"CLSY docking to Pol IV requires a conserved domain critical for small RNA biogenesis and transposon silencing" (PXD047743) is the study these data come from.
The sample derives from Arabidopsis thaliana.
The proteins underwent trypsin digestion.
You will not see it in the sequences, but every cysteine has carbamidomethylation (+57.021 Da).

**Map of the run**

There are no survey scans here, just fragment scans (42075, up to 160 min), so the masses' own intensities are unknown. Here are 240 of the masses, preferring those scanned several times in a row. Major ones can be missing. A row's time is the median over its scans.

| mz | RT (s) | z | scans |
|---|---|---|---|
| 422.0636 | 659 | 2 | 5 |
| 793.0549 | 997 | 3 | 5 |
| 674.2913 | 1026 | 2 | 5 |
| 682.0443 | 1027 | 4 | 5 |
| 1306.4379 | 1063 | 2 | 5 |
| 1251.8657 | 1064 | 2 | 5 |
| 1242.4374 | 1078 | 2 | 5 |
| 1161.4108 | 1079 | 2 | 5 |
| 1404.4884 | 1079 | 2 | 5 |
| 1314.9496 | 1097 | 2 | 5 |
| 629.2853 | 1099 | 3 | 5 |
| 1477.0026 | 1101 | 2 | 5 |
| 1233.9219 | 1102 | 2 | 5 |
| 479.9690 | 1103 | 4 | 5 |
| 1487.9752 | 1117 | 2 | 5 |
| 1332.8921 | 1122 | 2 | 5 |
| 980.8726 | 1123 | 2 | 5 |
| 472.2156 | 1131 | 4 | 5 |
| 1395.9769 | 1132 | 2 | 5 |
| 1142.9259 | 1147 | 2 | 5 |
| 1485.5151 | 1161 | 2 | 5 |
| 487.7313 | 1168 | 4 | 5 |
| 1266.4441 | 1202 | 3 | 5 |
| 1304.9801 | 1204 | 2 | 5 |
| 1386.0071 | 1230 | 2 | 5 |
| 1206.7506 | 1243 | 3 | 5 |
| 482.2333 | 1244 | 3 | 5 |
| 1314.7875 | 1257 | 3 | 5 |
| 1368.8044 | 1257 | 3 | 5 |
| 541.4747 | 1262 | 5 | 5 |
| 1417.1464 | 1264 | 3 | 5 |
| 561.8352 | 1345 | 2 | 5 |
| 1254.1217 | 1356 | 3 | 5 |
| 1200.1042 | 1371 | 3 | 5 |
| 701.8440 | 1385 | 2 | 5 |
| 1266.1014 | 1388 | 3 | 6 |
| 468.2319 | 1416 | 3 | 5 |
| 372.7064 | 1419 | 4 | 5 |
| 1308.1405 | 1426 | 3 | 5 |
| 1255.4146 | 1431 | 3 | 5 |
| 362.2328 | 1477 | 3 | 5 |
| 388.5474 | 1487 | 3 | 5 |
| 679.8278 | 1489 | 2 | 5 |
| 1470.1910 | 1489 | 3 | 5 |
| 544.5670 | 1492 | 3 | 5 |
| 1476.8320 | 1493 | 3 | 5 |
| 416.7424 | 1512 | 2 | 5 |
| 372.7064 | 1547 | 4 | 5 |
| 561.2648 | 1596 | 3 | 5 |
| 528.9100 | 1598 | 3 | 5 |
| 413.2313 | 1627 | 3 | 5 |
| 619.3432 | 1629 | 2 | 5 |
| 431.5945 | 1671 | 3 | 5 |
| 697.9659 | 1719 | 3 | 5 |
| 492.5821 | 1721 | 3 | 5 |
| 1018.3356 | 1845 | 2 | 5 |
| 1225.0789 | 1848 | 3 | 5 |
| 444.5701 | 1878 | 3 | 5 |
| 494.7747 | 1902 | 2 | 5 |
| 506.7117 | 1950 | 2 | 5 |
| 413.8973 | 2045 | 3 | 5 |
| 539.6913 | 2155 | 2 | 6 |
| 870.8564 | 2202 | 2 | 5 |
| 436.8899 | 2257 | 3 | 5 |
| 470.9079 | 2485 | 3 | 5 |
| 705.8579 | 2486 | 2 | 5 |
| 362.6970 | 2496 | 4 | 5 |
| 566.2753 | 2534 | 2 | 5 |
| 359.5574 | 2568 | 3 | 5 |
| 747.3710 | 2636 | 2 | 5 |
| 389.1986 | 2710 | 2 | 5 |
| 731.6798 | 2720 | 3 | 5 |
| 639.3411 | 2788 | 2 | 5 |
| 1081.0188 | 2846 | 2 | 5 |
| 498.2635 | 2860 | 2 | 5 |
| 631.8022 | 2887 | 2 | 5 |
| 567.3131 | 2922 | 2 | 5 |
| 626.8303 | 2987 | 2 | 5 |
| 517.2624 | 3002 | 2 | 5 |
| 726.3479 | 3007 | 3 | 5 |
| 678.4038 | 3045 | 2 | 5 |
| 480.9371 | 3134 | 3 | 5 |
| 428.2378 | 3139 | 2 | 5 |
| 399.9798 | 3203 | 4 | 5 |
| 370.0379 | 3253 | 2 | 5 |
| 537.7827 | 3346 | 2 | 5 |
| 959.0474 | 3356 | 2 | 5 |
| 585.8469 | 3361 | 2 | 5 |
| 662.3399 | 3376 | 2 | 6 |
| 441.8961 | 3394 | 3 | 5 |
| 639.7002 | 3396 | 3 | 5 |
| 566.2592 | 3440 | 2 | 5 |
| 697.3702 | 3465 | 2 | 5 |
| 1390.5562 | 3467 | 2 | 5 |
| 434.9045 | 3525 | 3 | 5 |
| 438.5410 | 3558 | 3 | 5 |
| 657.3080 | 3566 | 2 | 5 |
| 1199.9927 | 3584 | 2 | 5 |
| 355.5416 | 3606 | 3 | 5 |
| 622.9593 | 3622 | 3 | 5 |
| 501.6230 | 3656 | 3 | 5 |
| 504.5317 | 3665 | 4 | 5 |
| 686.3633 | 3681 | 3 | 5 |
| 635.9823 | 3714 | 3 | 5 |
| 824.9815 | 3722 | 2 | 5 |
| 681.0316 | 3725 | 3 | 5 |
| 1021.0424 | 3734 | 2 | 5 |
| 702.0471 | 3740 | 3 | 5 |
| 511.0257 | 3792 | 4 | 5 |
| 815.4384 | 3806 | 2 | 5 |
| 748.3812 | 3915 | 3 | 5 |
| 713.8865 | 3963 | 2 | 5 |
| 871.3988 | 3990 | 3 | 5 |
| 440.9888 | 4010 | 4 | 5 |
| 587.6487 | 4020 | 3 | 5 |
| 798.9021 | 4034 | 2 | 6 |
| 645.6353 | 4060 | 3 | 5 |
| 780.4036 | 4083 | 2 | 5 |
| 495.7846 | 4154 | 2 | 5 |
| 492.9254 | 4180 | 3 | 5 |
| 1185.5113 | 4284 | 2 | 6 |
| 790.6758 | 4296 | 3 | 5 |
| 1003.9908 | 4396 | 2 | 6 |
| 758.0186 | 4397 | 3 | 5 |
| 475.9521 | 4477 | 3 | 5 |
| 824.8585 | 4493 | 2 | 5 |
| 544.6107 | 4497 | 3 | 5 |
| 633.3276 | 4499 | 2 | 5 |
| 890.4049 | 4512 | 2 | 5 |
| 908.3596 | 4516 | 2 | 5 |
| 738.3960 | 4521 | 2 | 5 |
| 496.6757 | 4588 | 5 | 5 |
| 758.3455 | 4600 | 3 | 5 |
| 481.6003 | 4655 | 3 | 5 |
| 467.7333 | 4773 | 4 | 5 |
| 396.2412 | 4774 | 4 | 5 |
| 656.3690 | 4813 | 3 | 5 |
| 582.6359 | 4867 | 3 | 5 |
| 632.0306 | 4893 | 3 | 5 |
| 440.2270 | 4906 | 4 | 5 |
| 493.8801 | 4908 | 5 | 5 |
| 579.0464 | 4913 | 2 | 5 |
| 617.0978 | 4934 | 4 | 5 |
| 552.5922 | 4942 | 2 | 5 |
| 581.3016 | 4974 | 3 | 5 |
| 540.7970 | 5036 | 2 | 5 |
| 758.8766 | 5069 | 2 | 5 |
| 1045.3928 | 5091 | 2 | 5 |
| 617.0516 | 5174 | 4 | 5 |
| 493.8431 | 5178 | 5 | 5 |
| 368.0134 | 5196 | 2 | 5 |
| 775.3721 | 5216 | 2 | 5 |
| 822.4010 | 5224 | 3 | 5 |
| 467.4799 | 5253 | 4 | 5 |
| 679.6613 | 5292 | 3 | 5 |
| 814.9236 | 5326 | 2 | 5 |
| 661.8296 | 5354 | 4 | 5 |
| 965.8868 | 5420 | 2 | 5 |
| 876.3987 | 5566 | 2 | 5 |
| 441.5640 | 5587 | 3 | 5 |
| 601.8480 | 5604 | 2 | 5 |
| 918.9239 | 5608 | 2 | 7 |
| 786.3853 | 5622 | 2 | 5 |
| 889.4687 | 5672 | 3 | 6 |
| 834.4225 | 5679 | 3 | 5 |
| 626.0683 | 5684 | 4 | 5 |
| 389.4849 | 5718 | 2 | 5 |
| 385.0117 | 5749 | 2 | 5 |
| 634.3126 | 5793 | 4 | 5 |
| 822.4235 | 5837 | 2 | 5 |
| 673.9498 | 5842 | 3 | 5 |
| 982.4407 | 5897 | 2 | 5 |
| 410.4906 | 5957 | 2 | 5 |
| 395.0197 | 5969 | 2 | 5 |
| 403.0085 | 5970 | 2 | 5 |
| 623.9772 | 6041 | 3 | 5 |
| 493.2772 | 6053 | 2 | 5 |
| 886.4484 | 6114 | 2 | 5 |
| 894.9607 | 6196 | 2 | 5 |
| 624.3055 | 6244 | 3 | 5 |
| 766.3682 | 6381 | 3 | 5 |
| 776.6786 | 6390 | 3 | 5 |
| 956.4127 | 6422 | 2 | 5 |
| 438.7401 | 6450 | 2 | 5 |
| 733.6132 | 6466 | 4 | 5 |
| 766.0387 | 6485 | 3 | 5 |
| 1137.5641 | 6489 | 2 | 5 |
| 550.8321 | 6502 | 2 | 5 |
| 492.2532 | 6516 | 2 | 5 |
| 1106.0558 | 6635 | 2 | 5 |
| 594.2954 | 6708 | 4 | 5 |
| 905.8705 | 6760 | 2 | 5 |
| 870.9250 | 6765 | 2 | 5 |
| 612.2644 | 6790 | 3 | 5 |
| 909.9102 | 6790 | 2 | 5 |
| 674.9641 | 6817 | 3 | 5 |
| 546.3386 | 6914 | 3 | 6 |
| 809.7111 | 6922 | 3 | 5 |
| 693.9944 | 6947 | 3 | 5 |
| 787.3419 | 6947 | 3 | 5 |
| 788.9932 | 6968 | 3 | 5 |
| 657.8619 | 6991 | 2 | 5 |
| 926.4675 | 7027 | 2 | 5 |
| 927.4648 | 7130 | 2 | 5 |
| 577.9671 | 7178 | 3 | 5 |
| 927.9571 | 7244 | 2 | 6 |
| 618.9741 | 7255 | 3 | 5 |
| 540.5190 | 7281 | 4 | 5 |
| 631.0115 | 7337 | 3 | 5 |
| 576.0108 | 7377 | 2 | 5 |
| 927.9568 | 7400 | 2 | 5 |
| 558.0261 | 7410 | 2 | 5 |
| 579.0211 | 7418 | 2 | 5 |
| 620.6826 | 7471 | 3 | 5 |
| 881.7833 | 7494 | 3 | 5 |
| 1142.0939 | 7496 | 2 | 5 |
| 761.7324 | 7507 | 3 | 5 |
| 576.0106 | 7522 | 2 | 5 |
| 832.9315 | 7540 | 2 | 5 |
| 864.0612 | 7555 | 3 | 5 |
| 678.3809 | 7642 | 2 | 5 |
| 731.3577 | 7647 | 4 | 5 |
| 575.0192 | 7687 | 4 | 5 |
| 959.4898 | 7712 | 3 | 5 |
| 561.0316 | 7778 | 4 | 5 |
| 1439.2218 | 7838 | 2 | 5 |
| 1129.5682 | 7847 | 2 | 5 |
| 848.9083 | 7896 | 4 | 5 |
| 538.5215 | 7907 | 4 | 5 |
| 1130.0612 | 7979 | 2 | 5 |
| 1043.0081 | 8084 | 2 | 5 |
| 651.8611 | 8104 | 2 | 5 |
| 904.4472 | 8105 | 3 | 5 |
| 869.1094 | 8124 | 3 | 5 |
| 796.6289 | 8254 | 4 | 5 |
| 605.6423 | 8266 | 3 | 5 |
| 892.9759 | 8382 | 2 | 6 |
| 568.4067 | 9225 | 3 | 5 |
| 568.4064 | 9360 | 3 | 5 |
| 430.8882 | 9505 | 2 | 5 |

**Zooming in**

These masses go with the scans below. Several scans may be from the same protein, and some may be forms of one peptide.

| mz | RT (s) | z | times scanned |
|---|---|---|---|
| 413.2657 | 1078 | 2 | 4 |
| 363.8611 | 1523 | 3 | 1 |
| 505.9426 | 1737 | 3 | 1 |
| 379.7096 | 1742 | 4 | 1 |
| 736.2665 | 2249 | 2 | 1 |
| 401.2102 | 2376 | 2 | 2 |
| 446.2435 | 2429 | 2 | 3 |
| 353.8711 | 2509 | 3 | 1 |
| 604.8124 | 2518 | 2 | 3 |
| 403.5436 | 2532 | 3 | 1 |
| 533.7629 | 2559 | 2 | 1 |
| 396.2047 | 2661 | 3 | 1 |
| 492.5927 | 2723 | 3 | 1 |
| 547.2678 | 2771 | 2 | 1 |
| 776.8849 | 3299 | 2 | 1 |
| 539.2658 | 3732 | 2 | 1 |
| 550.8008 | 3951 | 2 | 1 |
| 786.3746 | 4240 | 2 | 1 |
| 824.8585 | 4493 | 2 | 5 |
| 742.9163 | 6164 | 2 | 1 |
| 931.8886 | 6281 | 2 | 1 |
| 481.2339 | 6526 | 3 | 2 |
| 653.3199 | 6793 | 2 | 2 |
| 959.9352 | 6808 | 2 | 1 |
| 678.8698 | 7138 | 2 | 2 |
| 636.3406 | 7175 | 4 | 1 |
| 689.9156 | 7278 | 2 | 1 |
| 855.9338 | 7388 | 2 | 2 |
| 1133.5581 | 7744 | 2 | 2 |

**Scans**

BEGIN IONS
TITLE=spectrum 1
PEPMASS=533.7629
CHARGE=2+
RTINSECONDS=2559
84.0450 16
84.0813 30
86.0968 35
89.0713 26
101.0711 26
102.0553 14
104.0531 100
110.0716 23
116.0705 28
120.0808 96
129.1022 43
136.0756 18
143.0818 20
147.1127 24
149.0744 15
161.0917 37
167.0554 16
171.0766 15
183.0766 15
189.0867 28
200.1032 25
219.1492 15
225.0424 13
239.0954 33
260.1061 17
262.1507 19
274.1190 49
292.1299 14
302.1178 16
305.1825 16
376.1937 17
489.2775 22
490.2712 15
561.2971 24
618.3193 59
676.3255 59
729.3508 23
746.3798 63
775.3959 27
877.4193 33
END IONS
Annotation:
y1 +K	147.1127
y3 +SA	305.1825
y6 +AGQ	561.2971
y7 +D	676.3255
y8 +V	775.3959
b3 +GSF	292.1299
y1-H2O	129.1022
b3-H2O	274.1190
Imm-Q-NH3	84.0450
Imm-K-NH3	84.0813
Imm-Q	101.0711
Imm-F	120.0808
Proposed peptides:
1) GSFVDAGQSAK [99%]
Probably co-isolated: STMQELNSR, charge 2, m/z 533.25; its peaks: b2 189.0867, y2 262.1507, y3 376.1937, y4 489.2775, y5 618.3193, y6 746.3798, y7 877.4193

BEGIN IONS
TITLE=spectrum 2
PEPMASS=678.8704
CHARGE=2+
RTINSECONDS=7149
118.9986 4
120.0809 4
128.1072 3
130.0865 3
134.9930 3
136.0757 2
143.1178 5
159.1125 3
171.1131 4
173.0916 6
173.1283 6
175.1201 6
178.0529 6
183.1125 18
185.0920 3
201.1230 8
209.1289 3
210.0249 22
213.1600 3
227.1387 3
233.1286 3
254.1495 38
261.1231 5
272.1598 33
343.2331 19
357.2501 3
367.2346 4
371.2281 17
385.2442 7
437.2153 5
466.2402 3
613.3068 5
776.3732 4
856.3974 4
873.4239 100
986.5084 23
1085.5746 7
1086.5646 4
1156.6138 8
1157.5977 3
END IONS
Annotation:
y1 +R	175.1201
y4 +GYA	466.2402
y5 +F	613.3068
y6 +Y	776.3732
y7 +P	873.4239
y7(2+)	437.2153
y8 +I	986.5084
y9 +V	1085.5746
y10 +A	1156.6138
b2 +VT	201.1230
b3 +A	272.1598
b4 +V	371.2281
y7-NH3	856.3974
b2-H2O	183.1125
b3-H2O	254.1495
a2	173.1283
a4	343.2331
int. AV-CO	143.1178
int. AV	171.1131
int. TA	173.0916
int. VI	213.1600
int. PY-CO	233.1286
int. PY	261.1231
int. TAVI	385.2442
Imm-F	120.0809
Imm-Y	136.0757
Proposed peptides:
1) VTAVIPYFGYAR [99%]

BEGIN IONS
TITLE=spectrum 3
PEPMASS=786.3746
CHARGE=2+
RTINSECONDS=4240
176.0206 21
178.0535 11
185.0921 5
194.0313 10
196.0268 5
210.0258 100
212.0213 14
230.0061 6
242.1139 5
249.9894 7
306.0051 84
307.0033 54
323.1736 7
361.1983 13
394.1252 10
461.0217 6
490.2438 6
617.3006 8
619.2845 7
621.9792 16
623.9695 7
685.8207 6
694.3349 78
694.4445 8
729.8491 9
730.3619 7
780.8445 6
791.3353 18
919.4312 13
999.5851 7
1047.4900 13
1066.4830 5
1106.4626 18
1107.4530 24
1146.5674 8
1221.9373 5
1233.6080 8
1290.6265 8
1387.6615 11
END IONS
Annotation:
y2 +WR	361.1983
y3 +E	490.2438
y4 +E	619.2845
y6 +GD	791.3353
y7 +K	919.4312
y8 +Q	1047.4900
y9 +V	1146.5674
y10 +S	1233.6080
y10(2+)	617.3006
y11 +G	1290.6265
y12 +P	1387.6615
y12(2+)	694.3349
y13(2+) +A	729.8491
b2 +[Acetyl]-AA	185.0921
y12-NH3(2+)	685.8207
int. PGS	242.1139
Proposed peptides:
1) [Acetyl]-AAPGSVQKGDEEWR [99%]

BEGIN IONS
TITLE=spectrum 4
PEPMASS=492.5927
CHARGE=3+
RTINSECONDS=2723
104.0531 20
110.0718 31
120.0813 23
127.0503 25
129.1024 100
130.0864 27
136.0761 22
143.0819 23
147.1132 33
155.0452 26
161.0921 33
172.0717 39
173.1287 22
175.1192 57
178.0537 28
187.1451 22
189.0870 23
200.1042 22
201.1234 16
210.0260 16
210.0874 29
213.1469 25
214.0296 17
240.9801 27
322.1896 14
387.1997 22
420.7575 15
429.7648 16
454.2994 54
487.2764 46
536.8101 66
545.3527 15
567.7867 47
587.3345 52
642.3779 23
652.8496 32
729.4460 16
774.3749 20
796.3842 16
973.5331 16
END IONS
Annotation:
y1 +R	175.1192
y4 +KNK	545.3527
y7(2+) +EAL	429.7648
y8(2+) +D	487.2764
y9(2+) +V	536.8101
y10(2+) +T	587.3345
y11(2+) +M	652.8496
b2 +GN	172.0717
y7-H2O(2+)	420.7575
b2-NH3	155.0452
Imm-M	104.0531
Proposed peptides:
1) GNMTVDEALKNKR [99%]

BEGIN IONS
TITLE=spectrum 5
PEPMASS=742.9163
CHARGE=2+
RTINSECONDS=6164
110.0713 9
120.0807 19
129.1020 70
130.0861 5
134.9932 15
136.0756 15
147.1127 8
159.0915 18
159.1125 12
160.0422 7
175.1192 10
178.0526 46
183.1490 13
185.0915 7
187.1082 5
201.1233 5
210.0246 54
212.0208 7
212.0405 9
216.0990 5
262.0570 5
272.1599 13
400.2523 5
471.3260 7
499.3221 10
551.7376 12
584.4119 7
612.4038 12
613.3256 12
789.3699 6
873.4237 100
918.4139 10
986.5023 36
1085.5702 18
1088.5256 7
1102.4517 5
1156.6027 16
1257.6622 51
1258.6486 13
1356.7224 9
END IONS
Compared with scan 2, the neutral mass is about 128.09 Da heavier. Shared peaks include that scan's y1, y7, y8, y9 and y10. Shifted by that mass: scan 2's b3 to 400.2523 (b4 here), b4 to 499.3221 (b5 here).
Annotation:
y1 +R	175.1192
y7	873.4237
y8 +I	986.5023
y9 +V	1085.5702
y10 +A	1156.6027
y11 +T	1257.6622
y12 +V	1356.7224
b4	400.2523
b5 +V	499.3221
b6 +I	612.4038
a5	471.3260
a6	584.4119
int. VT	201.1233
int. VTA	272.1599
Imm-F	120.0807
Imm-Y	136.0756
Proposed peptides:
1) KVTAVIPYFGYAR [99%]

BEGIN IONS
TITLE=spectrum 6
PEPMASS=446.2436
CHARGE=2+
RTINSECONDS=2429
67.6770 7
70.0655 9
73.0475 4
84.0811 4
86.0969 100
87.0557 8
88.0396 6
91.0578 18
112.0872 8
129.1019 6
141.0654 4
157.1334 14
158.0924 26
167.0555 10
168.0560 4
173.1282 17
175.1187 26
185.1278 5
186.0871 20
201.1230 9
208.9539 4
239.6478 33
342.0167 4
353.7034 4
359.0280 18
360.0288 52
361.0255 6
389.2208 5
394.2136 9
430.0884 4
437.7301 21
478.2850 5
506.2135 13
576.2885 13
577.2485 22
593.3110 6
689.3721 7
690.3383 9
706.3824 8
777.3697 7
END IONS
Annotation:
y1 +R	175.1187
y3 +FR	478.2850
y4 +D	593.3110
y5(2+) +I	353.7034
y6(2+) +A	389.2208
b2 +NA	186.0871
y4-NH3	576.2885
y5-NH3	689.3721
a1	87.0557
a2	158.0924
precursor-NH3(2+)	437.7301
int. AI-CO	157.1334
int. AI	185.1278
Imm-L/I	86.0969
Imm-D	88.0396
Imm-R-NH3	112.0872
Proposed peptides:
1) NAIDFRR [98%]
Probably co-isolated: LSIAGNCR, charge 2, m/z 445.73; its peaks: b2 201.1230, y4 506.2135, y5 577.2485, y6 690.3383, y7 777.3697

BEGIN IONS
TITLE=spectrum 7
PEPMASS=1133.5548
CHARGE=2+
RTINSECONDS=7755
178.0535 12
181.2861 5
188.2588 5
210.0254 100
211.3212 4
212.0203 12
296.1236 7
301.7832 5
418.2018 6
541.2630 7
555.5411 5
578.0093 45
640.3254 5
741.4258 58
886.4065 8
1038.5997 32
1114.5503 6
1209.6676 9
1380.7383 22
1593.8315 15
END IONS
Annotation:
y3 +NER	418.2018
y6 +PII	741.4258
y9 +PSI	1038.5997
y11 +GN	1209.6676
y13 +GN	1380.7383
y15 +NV	1593.8315
b8	886.4065
int. PESLN	541.2630
Proposed peptides:
1) DMPESLNVGNGNPSIPIINER [90%]

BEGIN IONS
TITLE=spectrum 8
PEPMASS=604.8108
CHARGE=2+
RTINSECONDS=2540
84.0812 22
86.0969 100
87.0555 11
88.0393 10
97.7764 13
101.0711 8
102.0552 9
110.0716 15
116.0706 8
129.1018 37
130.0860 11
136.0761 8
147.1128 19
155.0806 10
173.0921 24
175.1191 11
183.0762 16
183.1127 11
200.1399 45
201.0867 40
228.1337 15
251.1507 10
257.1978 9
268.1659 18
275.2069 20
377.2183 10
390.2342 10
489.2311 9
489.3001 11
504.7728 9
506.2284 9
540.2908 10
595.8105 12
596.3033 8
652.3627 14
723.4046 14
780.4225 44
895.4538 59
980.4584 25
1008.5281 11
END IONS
Annotation:
y1 +K	147.1128
y2 +K	275.2069
y3 +D	390.2342
y4 +V	489.3001
y5 +Y	652.3627
y6 +A	723.4046
y7 +G	780.4225
y8 +D	895.4538
y9 +I	1008.5281
y9(2+)	504.7728
y10(2+) +A	540.2908
b2 +EA	201.0867
y1-H2O	129.1018
y1-NH3	130.0860
y2-H2O	257.1978
b2-H2O	183.0762
a1	102.0552
a2	173.0921
precursor-H2O(2+)	595.8105
precursor-NH3(2+)	596.3033
Imm-K-NH3	84.0812
Imm-L/I	86.0969
Imm-D	88.0393
Imm-Y	136.0761
Proposed peptides:
1) EAIDGAYVDKK [99%]

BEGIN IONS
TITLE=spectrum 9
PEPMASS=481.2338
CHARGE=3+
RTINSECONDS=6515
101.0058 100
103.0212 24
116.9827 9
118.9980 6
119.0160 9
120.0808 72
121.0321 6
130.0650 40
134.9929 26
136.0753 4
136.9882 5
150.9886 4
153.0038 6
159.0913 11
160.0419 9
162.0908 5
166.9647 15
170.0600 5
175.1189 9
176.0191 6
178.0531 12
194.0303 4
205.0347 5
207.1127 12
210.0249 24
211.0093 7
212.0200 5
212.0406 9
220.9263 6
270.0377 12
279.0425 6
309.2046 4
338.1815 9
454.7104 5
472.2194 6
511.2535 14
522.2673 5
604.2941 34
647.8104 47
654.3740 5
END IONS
Annotation:
y1 +R	175.1189
y4 +EFA	522.2673
y7(2+) +RDD	454.7104
y8(2+) +L	511.2535
y9(2+) +W	604.2941
y10(2+) +S	647.8104
a2	207.1127
Imm-F	120.0808
Imm-W	159.0913
Proposed peptides:
1) FSWLRDDEFAR [95%]

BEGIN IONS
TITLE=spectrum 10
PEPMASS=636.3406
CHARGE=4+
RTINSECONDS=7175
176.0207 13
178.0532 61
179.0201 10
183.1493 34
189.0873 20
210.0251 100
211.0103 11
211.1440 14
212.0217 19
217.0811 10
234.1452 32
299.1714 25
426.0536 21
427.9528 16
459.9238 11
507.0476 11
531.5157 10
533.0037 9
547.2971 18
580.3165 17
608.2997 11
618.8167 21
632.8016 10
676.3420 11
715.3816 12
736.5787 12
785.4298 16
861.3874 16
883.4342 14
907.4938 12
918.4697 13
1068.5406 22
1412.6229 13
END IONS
Annotation: no ion series assigned
Proposed peptides: no confident match

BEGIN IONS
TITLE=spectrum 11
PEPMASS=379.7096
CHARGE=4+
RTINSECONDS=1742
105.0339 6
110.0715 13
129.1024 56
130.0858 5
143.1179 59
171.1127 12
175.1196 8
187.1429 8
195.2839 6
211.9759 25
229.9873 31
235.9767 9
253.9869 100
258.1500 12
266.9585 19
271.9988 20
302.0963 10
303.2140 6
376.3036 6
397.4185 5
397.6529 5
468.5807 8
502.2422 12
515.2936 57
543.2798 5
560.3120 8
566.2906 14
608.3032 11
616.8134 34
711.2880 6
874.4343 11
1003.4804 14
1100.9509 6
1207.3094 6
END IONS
Annotation:
y4	560.3120
y7 +NAE	874.4343
y8 +E	1003.4804
y8(2+)	502.2422
y9(2+) +K	566.2906
y10(2+) +T	616.8134
b2 +LG	171.1127
y1-H2O	129.1024
y1-NH3	130.0858
y10-NH3(2+)	608.3032
a2	143.1179
Proposed peptides:
1) LGITKENAEQREK [99%]

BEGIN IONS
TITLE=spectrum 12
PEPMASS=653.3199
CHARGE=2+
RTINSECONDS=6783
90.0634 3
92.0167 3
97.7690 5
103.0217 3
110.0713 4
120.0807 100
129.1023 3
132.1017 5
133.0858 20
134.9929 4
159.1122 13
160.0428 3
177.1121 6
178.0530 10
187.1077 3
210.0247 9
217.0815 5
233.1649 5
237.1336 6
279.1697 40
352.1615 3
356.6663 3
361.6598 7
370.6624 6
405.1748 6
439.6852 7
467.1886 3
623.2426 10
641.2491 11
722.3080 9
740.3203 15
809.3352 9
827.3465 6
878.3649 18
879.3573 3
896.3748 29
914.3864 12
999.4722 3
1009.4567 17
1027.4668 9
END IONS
Annotation:
y1 +L	132.1017
y2 +F	279.1697
b2 +VH	237.1336
b3 +D	352.1615
b4 +D	467.1886
b6 +SS	641.2491
b7 +V	740.3203
b7(2+)	370.6624
b8 +S	827.3465
b9 +S	914.3864
b10 +I	1027.4668
b6-H2O	623.2426
b7-H2O	722.3080
b7-H2O(2+)	361.6598
b8-H2O	809.3352
b8-H2O(2+)	405.1748
b9-H2O	896.3748
b10-H2O	1009.4567
a10	999.4722
int. SV-CO	159.1122
int. SV	187.1077
Imm-H	110.0713
Imm-F	120.0807
Proposed peptides:
1) VHDDSSVSSIFL [99%]

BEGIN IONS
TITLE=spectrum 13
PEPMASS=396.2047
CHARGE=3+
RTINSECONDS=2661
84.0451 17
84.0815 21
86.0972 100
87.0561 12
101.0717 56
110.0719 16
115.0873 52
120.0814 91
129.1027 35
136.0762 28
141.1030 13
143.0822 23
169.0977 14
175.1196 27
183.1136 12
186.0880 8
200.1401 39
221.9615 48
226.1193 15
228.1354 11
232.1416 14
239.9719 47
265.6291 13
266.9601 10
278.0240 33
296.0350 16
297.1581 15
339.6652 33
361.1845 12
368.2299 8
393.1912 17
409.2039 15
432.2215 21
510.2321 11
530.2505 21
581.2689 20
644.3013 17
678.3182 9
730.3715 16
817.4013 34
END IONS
Annotation:
y1 +R	175.1196
y3 +SM	393.1912
y4 +H	530.2505
y4(2+)	265.6291
y6 +SI	730.3715
y7 +S	817.4013
y7(2+)	409.2039
b2 +AA	143.0822
b9-H2O(2+)	432.2215
a2	115.0873
Imm-L/I	86.0972
Imm-N	87.0561
Imm-H	110.0719
Proposed peptides:
1) AANISSIHSMR [99%]

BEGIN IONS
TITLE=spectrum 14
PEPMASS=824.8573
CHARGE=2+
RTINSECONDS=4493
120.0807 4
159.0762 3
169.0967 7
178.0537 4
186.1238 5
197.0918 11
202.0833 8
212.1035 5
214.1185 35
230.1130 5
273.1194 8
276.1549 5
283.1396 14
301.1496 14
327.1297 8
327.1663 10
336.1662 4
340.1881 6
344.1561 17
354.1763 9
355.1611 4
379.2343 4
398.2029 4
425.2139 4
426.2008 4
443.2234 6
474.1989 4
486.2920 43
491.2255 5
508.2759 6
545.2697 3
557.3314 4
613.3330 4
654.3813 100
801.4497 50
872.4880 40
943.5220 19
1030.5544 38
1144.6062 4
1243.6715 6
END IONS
Annotation:
y4	491.2255
b6	545.2697
y4-NH3	474.1989
Imm-F	120.0807
Proposed peptides:
1) FAPAASSLDHCNDSR selected as M+1 [20%]
2) FAPAASSLDHCN[Deamidated]DSR [15%]
Either deamidation, or the instrument picked a heavier isotope.

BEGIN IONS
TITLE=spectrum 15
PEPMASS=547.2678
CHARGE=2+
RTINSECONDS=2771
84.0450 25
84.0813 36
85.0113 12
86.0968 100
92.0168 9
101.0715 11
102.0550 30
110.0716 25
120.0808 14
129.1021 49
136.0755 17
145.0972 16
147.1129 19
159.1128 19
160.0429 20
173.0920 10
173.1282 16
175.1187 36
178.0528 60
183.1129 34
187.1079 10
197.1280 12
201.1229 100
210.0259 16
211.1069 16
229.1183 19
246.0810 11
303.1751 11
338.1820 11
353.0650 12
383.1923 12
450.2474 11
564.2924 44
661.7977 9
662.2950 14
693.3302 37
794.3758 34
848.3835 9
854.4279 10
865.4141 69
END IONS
Annotation:
y1 +R	175.1187
y2 +Q	303.1751
y3 +F	450.2474
y4 +N	564.2924
y5 +E	693.3302
y6 +T	794.3758
y7 +A	865.4141
b2 +EV	229.1183
y7-NH3	848.3835
b2-H2O	211.1069
b4-H2O	383.1923
a1	102.0550
a2	201.1229
int. AT-CO	145.0972
int. AT	173.0920
Imm-E-H2O	84.0450
Imm-Q	101.0715
Imm-F	120.0808
Proposed peptides:
1) EVATENFQR [99%]

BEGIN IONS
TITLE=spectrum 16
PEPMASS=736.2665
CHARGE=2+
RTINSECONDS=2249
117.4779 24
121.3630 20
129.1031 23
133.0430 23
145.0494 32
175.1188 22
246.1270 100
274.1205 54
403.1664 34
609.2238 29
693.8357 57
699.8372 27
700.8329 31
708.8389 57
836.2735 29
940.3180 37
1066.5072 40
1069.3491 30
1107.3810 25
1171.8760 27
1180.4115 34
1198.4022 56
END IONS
Annotation:
y1 +R	175.1188
y5	609.2238
y8 +SDE	940.3180
y9 +E	1069.3491
y10 +E	1198.4022
b2 +CL	274.1205
b3 +E	403.1664
y7-NH3	836.2735
y10-H2O	1180.4115
a1	133.0430
a2	246.1270
Proposed peptides:
1) CLEESDECCGGR [90%]

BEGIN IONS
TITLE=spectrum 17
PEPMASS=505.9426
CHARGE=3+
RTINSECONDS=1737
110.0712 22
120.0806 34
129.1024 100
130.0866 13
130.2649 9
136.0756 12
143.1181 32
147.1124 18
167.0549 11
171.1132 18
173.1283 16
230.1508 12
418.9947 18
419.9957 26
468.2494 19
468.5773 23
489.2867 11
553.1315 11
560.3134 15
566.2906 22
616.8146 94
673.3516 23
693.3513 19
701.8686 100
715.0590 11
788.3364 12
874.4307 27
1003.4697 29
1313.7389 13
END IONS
The same neutral mass as scan 11, in a different charge state and at about the same time. The peaks in common include scan 11's b2, y4, y7, y8, y9(2+) and y10(2+).
Annotation:
y1 +K	147.1124
y4 +QRE	560.3134
y7 +NAE	874.4307
y8 +E	1003.4697
y9(2+) +K	566.2906
y10(2+) +T	616.8146
y11(2+) +I	673.3516
y12(2+) +G	701.8686
y12(3+)	468.2494
b2 +LG	171.1132
y1-H2O	129.1024
y1-NH3	130.0866
y12-NH3(2+)	693.3513
a2	143.1181
int. TK	230.1508
Proposed peptides:
1) LGITKENAEQREK [99%]

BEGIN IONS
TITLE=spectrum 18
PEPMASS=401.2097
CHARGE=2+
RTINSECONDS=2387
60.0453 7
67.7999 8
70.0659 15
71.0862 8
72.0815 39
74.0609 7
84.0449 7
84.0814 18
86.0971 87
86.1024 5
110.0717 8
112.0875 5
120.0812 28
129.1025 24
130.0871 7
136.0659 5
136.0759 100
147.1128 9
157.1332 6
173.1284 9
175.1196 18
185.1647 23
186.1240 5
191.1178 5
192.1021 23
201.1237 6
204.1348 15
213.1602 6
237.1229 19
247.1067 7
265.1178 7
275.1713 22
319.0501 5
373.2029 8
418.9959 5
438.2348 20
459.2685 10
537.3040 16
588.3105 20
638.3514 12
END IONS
Annotation:
y1 +K	147.1128
y2 +G	204.1348
y3 +A	275.1713
y4 +Y	438.2348
y5 +V	537.3040
y6 +T	638.3514
b2 +YT	265.1178
y1-H2O	129.1025
y1-NH3	130.0871
y2-H2O	186.1240
b2-H2O	247.1067
a2	237.1229
int. TV-CO	173.1284
int. TV	201.1237
Imm-V	72.0815
Imm-T	74.0609
Imm-K-NH3	84.0814
Imm-Y	136.0759
Proposed peptides:
1) YTVYAGK [99%]

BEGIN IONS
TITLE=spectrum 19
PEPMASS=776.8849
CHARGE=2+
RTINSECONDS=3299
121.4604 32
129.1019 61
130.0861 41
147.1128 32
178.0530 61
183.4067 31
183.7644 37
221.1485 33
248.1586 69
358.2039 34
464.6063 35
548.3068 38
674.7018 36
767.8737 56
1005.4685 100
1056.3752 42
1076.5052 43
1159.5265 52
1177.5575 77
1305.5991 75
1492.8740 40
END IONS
Annotation:
y1 +K	147.1128
y2 +T	248.1586
y5 +ATQ	548.3068
b8	1005.4685
b9 +A	1076.5052
b10 +T	1177.5575
b11 +Q	1305.5991
y1-H2O	129.1019
y1-NH3	130.0861
y3-H2O	358.2039
b10-H2O	1159.5265
precursor-H2O(2+)	767.8737
Proposed peptides:
1) SLFRQEEDATQTK [90%]

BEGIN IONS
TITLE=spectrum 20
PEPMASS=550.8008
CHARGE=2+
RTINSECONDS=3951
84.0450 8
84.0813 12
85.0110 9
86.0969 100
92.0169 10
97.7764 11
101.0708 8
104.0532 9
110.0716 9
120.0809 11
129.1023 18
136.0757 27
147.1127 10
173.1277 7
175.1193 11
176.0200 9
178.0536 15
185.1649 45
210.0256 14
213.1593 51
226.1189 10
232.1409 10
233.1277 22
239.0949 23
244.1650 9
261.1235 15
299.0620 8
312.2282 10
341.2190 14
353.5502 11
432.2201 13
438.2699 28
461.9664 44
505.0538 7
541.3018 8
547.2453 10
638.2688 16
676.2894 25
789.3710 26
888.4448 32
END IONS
Annotation:
y1 +R	175.1193
y4 +GEA	432.2201
y5 +D	547.2453
y6 +E	676.2894
y7 +I	789.3710
y8 +V	888.4448
b2 +VL	213.1593
b3 +V	312.2282
a2	185.1649
Imm-E-H2O	84.0450
Imm-L/I	86.0969
Proposed peptides:
1) VLVIEDGEAR [99%]

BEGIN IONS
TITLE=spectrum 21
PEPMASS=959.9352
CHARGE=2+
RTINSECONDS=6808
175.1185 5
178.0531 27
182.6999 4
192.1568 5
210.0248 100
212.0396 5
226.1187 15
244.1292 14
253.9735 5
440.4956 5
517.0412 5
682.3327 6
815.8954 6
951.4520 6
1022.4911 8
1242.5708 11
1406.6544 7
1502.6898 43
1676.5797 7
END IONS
Annotation:
y1 +R	175.1185
y9	951.4520
y10 +A	1022.4911
y12 +GY	1242.5708
y14 +PY	1502.6898
y15(2+) +K	815.8954
Proposed peptides:
1) [Acetyl]-MDKPYGYASVSMSGIDR [90%]

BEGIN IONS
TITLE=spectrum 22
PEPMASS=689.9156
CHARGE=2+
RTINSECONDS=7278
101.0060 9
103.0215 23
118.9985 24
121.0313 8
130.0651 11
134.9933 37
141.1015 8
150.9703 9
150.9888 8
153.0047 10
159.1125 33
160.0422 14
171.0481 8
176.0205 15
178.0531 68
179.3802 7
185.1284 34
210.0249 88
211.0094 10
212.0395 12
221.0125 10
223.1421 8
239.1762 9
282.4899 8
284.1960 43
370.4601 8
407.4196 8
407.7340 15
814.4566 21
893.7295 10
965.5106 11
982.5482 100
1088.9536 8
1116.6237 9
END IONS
Annotation:
y7	814.4566
y7(2+)	407.7340
y9 +PA	982.5482
b2 +AL	185.1284
b3 +V	284.1960
y9-NH3	965.5106
Proposed peptides:
1) ALVIPAPAVCLVR [90%]

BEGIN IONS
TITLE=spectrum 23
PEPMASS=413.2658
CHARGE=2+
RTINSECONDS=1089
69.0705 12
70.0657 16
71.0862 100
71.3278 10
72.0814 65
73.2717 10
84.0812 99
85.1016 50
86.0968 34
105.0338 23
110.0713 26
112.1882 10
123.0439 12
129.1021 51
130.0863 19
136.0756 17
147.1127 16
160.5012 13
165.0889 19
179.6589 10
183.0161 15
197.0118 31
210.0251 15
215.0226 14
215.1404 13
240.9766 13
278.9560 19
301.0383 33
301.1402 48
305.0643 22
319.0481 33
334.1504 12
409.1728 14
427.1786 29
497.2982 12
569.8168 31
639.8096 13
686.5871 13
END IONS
Annotation: no ion series assigned
Proposed peptides: unassigned

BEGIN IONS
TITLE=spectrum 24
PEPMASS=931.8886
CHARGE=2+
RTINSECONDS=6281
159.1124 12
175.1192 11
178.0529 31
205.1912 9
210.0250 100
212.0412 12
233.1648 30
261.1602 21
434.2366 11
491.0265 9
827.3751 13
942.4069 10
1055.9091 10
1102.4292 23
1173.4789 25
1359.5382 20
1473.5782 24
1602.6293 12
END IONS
Annotation:
y1 +R	175.1192
y4 +TGT	434.2366
y7 +FDM	827.3751
y8 +D	942.4069
y9 +C	1102.4292
y10 +A	1173.4789
y12 +GE	1359.5382
y13 +N	1473.5782
y14 +E	1602.6293
b2 +FL	261.1602
a2	233.1648
Proposed peptides:
1) FLENGEACDFDMTGTR [99%]

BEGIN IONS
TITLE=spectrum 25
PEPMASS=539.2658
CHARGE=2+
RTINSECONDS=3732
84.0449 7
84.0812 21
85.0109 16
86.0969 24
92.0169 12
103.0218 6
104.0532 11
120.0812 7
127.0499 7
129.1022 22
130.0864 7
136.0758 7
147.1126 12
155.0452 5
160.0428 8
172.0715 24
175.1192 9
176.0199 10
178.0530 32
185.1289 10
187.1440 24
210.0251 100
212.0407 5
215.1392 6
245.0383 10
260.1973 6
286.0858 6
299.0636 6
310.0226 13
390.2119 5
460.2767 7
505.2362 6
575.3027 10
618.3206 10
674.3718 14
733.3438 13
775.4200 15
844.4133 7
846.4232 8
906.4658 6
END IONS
Annotation:
y1 +K	147.1126
y2 +L	260.1973
y4 +EA	460.2767
y5 +D	575.3027
y6 +V	674.3718
y7 +T	775.4200
y8 +M	906.4658
b2 +GN	172.0715
y1-H2O	129.1022
y1-NH3	130.0864
b2-NH3	155.0452
b3-NH3	286.0858
Imm-E-H2O	84.0449
Imm-K-NH3	84.0812
Imm-L/I	86.0969
Imm-M	104.0532
Proposed peptides:
1) GNMTVDEALK [99%]

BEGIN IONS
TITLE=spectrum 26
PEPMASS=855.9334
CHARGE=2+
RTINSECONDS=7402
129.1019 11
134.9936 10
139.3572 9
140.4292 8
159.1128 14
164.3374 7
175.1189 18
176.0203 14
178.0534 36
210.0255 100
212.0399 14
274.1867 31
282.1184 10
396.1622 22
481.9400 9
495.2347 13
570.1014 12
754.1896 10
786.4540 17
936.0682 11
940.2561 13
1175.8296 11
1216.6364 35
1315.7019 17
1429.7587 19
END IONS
Annotation:
y1 +R	175.1189
y2 +V	274.1867
y7	786.4540
y11	1216.6364
y12 +V	1315.7019
y13 +N	1429.7587
b3 +SGH	282.1184
b4 +N	396.1622
b5 +V	495.2347
Proposed peptides:
1) SGHNVAEVMNLIGDVR [90%]

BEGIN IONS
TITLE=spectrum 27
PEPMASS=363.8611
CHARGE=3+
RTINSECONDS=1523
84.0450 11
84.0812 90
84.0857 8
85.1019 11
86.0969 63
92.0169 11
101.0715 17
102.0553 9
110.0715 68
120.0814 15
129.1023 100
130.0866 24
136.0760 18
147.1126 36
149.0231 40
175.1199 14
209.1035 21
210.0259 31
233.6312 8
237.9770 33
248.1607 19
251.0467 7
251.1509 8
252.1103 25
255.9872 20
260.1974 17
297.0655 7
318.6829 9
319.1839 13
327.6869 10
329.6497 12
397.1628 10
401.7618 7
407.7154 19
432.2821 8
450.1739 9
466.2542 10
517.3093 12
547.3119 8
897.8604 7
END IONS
Annotation:
y1 +K	147.1126
y2 +T	248.1607
y4 +AL	432.2821
y5 +D	547.3119
b2 +HN	252.1103
b5(2+) +YKD	329.6497
y1-H2O	129.1023
y1-NH3	130.0866
b3-H2O	397.1628
Imm-K-NH3	84.0812
Imm-L/I	86.0969
Imm-H	110.0715
Imm-Y	136.0760
Proposed peptides:
1) HNYKDALTK [90%]

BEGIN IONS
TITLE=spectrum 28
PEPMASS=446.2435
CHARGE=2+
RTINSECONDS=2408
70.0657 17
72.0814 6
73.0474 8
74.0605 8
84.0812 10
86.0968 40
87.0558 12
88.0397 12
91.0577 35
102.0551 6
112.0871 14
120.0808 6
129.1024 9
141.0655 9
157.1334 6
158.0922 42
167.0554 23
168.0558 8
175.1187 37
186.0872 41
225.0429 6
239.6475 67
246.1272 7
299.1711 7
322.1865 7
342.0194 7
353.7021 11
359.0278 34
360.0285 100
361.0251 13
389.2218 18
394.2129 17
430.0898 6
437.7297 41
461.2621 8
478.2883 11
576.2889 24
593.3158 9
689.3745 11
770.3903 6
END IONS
The same precursor as scan 6 and at about the same time. The peaks in common include that scan's b2, y1, y3, y4, y5(2+) and y6(2+).
Annotation:
y1 +R	175.1187
y3 +FR	478.2883
y4 +D	593.3158
y5(2+) +I	353.7021
y6(2+) +A	389.2218
b2 +NA	186.0872
b3 +I	299.1711
y3-NH3	461.2621
y4-NH3	576.2889
y5-NH3	689.3745
a1	87.0558
a2	158.0922
precursor-NH3(2+)	437.7297
Imm-L/I	86.0968
Imm-D	88.0397
Imm-R-NH3	112.0871
Imm-F	120.0808
Proposed peptides:
1) NAIDFRR [99%]

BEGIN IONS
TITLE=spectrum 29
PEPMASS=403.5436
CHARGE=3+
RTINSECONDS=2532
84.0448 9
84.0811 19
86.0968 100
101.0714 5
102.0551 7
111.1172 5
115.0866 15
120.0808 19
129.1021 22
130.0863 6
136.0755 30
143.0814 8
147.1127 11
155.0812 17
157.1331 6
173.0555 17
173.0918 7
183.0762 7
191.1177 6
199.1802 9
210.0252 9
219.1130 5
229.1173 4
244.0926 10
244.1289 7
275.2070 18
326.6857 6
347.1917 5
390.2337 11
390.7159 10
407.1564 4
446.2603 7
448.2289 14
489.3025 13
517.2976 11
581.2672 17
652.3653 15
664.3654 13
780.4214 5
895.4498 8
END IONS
The same neutral mass as scan 8, in a different charge state and at about the same time. Shared peaks include scan 8's y1, y2, y3, y4, y5, y7 and y8.
Annotation:
y1 +K	147.1127
y2 +K	275.2070
y3 +D	390.2337
y4 +V	489.3025
y5 +Y	652.3653
y5(2+)	326.6857
y7 +GA	780.4214
y7(2+)	390.7159
y8 +D	895.4498
y8(2+)	448.2289
y1-H2O	129.1021
y1-NH3	130.0863
b2-H2O	183.0762
a1	102.0551
a2	173.0918
int. DG	173.0555
int. ID	229.1173
int. DGA	244.0926
int. DK	244.1289
int. DGAY	407.1564
Imm-E-H2O	84.0448
Imm-K-NH3	84.0811
Imm-L/I	86.0968
Imm-Y	136.0755
Proposed peptides:
1) EAIDGAYVDKK [99%]

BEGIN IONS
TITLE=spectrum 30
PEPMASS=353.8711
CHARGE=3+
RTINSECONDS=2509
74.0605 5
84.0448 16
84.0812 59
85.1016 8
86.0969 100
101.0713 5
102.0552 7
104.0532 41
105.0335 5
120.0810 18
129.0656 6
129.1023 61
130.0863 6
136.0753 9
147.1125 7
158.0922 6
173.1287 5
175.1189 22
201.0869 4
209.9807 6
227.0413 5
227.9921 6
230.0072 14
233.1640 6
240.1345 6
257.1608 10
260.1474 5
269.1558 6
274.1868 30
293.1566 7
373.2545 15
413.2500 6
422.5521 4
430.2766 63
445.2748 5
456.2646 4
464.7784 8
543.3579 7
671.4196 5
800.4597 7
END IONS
Annotation:
y1 +R	175.1189
y2 +V	274.1868
y3 +V	373.2545
y4 +G	430.2766
y5 +L	543.3579
y6 +Q	671.4196
y7 +E	800.4597
y8(2+) +K	464.7784
y1-NH3	158.0922
y2-NH3	257.1608
y4-NH3	413.2500
y8-NH3(2+)	456.2646
Imm-E-H2O	84.0448
Imm-K-NH3	84.0812
Imm-L/I	86.0969
Imm-Q	101.0713
Imm-E	102.0552
Imm-M	104.0532
Proposed peptides:
1) MKEQLGVVR [99%]

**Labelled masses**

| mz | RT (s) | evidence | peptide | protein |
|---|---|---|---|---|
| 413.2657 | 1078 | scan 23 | unknown | - |
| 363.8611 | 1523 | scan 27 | HNYKDALTK | At4g02290 |
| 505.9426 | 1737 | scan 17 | LGITKENAEQREK | MTX1 |
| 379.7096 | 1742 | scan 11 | LGITKENAEQREK | MTX1 |
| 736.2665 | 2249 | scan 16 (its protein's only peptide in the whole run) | CLEESDECCGGR | TADA (rests on one peptide) |
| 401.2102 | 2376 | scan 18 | YTVYAGK | ND6 |
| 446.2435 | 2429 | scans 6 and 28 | NAIDFRR | ND6 |
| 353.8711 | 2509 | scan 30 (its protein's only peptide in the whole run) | MKEQLGVVR | SAC7 (rests on one peptide) |
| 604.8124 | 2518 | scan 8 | EAIDGAYVDKK | RPS11A |
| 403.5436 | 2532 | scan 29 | EAIDGAYVDKK | RPS11A |
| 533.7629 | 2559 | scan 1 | GSFVDAGQSAK | TIM22-3 |
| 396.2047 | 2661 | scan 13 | AANISSIHSMR | Uncharacterized protein T12C14_230 (Q9LZN7) |
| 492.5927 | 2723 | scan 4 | GNMTVDEALKNKR | LOX2 |
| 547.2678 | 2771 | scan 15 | EVATENFQR | ATJ13 |
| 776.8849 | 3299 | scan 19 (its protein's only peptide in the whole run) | SLFRQEEDATQTK | CAX2 (rests on one peptide) |
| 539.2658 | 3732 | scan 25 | GNMTVDEALK | LOX2 |
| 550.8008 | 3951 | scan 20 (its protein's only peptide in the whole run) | VLVIEDGEAR | PDV2 (rests on one peptide) |
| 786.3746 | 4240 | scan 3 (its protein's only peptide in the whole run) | [Acetyl]-AAPGSVQKGDEEWR | Peptide-methionine (R)-S-oxide reductase (A0A654FM71) (rests on one peptide) |
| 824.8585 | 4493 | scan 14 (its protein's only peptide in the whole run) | FAPAASSLDHCNDSR selected as M+1 (only a guess) | Peptide-methionine (R)-S-oxide reductase (A0A654FM71), if the peptide is right (rests on one peptide) |
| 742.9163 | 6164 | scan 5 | KVTAVIPYFGYAR | PRS1 (or a close relative) |
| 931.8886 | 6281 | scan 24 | FLENGEACDFDMTGTR | CYP89A9 |
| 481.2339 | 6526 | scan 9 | FSWLRDDEFAR | LOX2 |
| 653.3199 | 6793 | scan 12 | VHDDSSVSSIFL | PRS1 (or a close relative) |
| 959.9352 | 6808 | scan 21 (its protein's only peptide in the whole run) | [Acetyl]-MDKPYGYASVSMSGIDR | LFG5 (rests on one peptide) |
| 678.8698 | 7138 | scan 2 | VTAVIPYFGYAR | PRS1 (or a close relative) |
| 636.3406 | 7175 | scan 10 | unknown | - |
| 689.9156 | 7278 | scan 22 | ALVIPAPAVCLVR | TIM22-3 |
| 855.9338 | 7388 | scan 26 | SGHNVAEVMNLIGDVR | PRS1 |
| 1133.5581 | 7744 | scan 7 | DMPESLNVGNGNPSIPIINER | PRS1 |

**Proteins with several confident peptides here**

- Scans 1 and 22: 2 peptides of Mitochondrial import inner membrane translocase subunit TIM22-3 (TIM22-3, Q6NKU9). These scans cover residues 38-50 and 79-89 of its 214 residues.
- Scans 2, 5, 7, 12 and 26: 5 peptides of Ribose-phosphate pyrophosphokinase 1, chloroplastic (PRS1, Q42581). These scans cover residues 51-71, 173-185, 287-302 and 392-403 of its 403 residues. 3 of the peptides could also come from a close relative.
- Scans 4, 9 and 25: 3 peptides of Lipoxygenase 2, chloroplastic (LOX2, P38418). These scans cover residues 392-402 and 448-460 of its 896 residues.
- Scans 6, 18 and 28: 2 peptides of NADH-ubiquinone oxidoreductase chain 6 (ND6, P60497). These scans cover residues 124-130 and 186-192 of its 205 residues.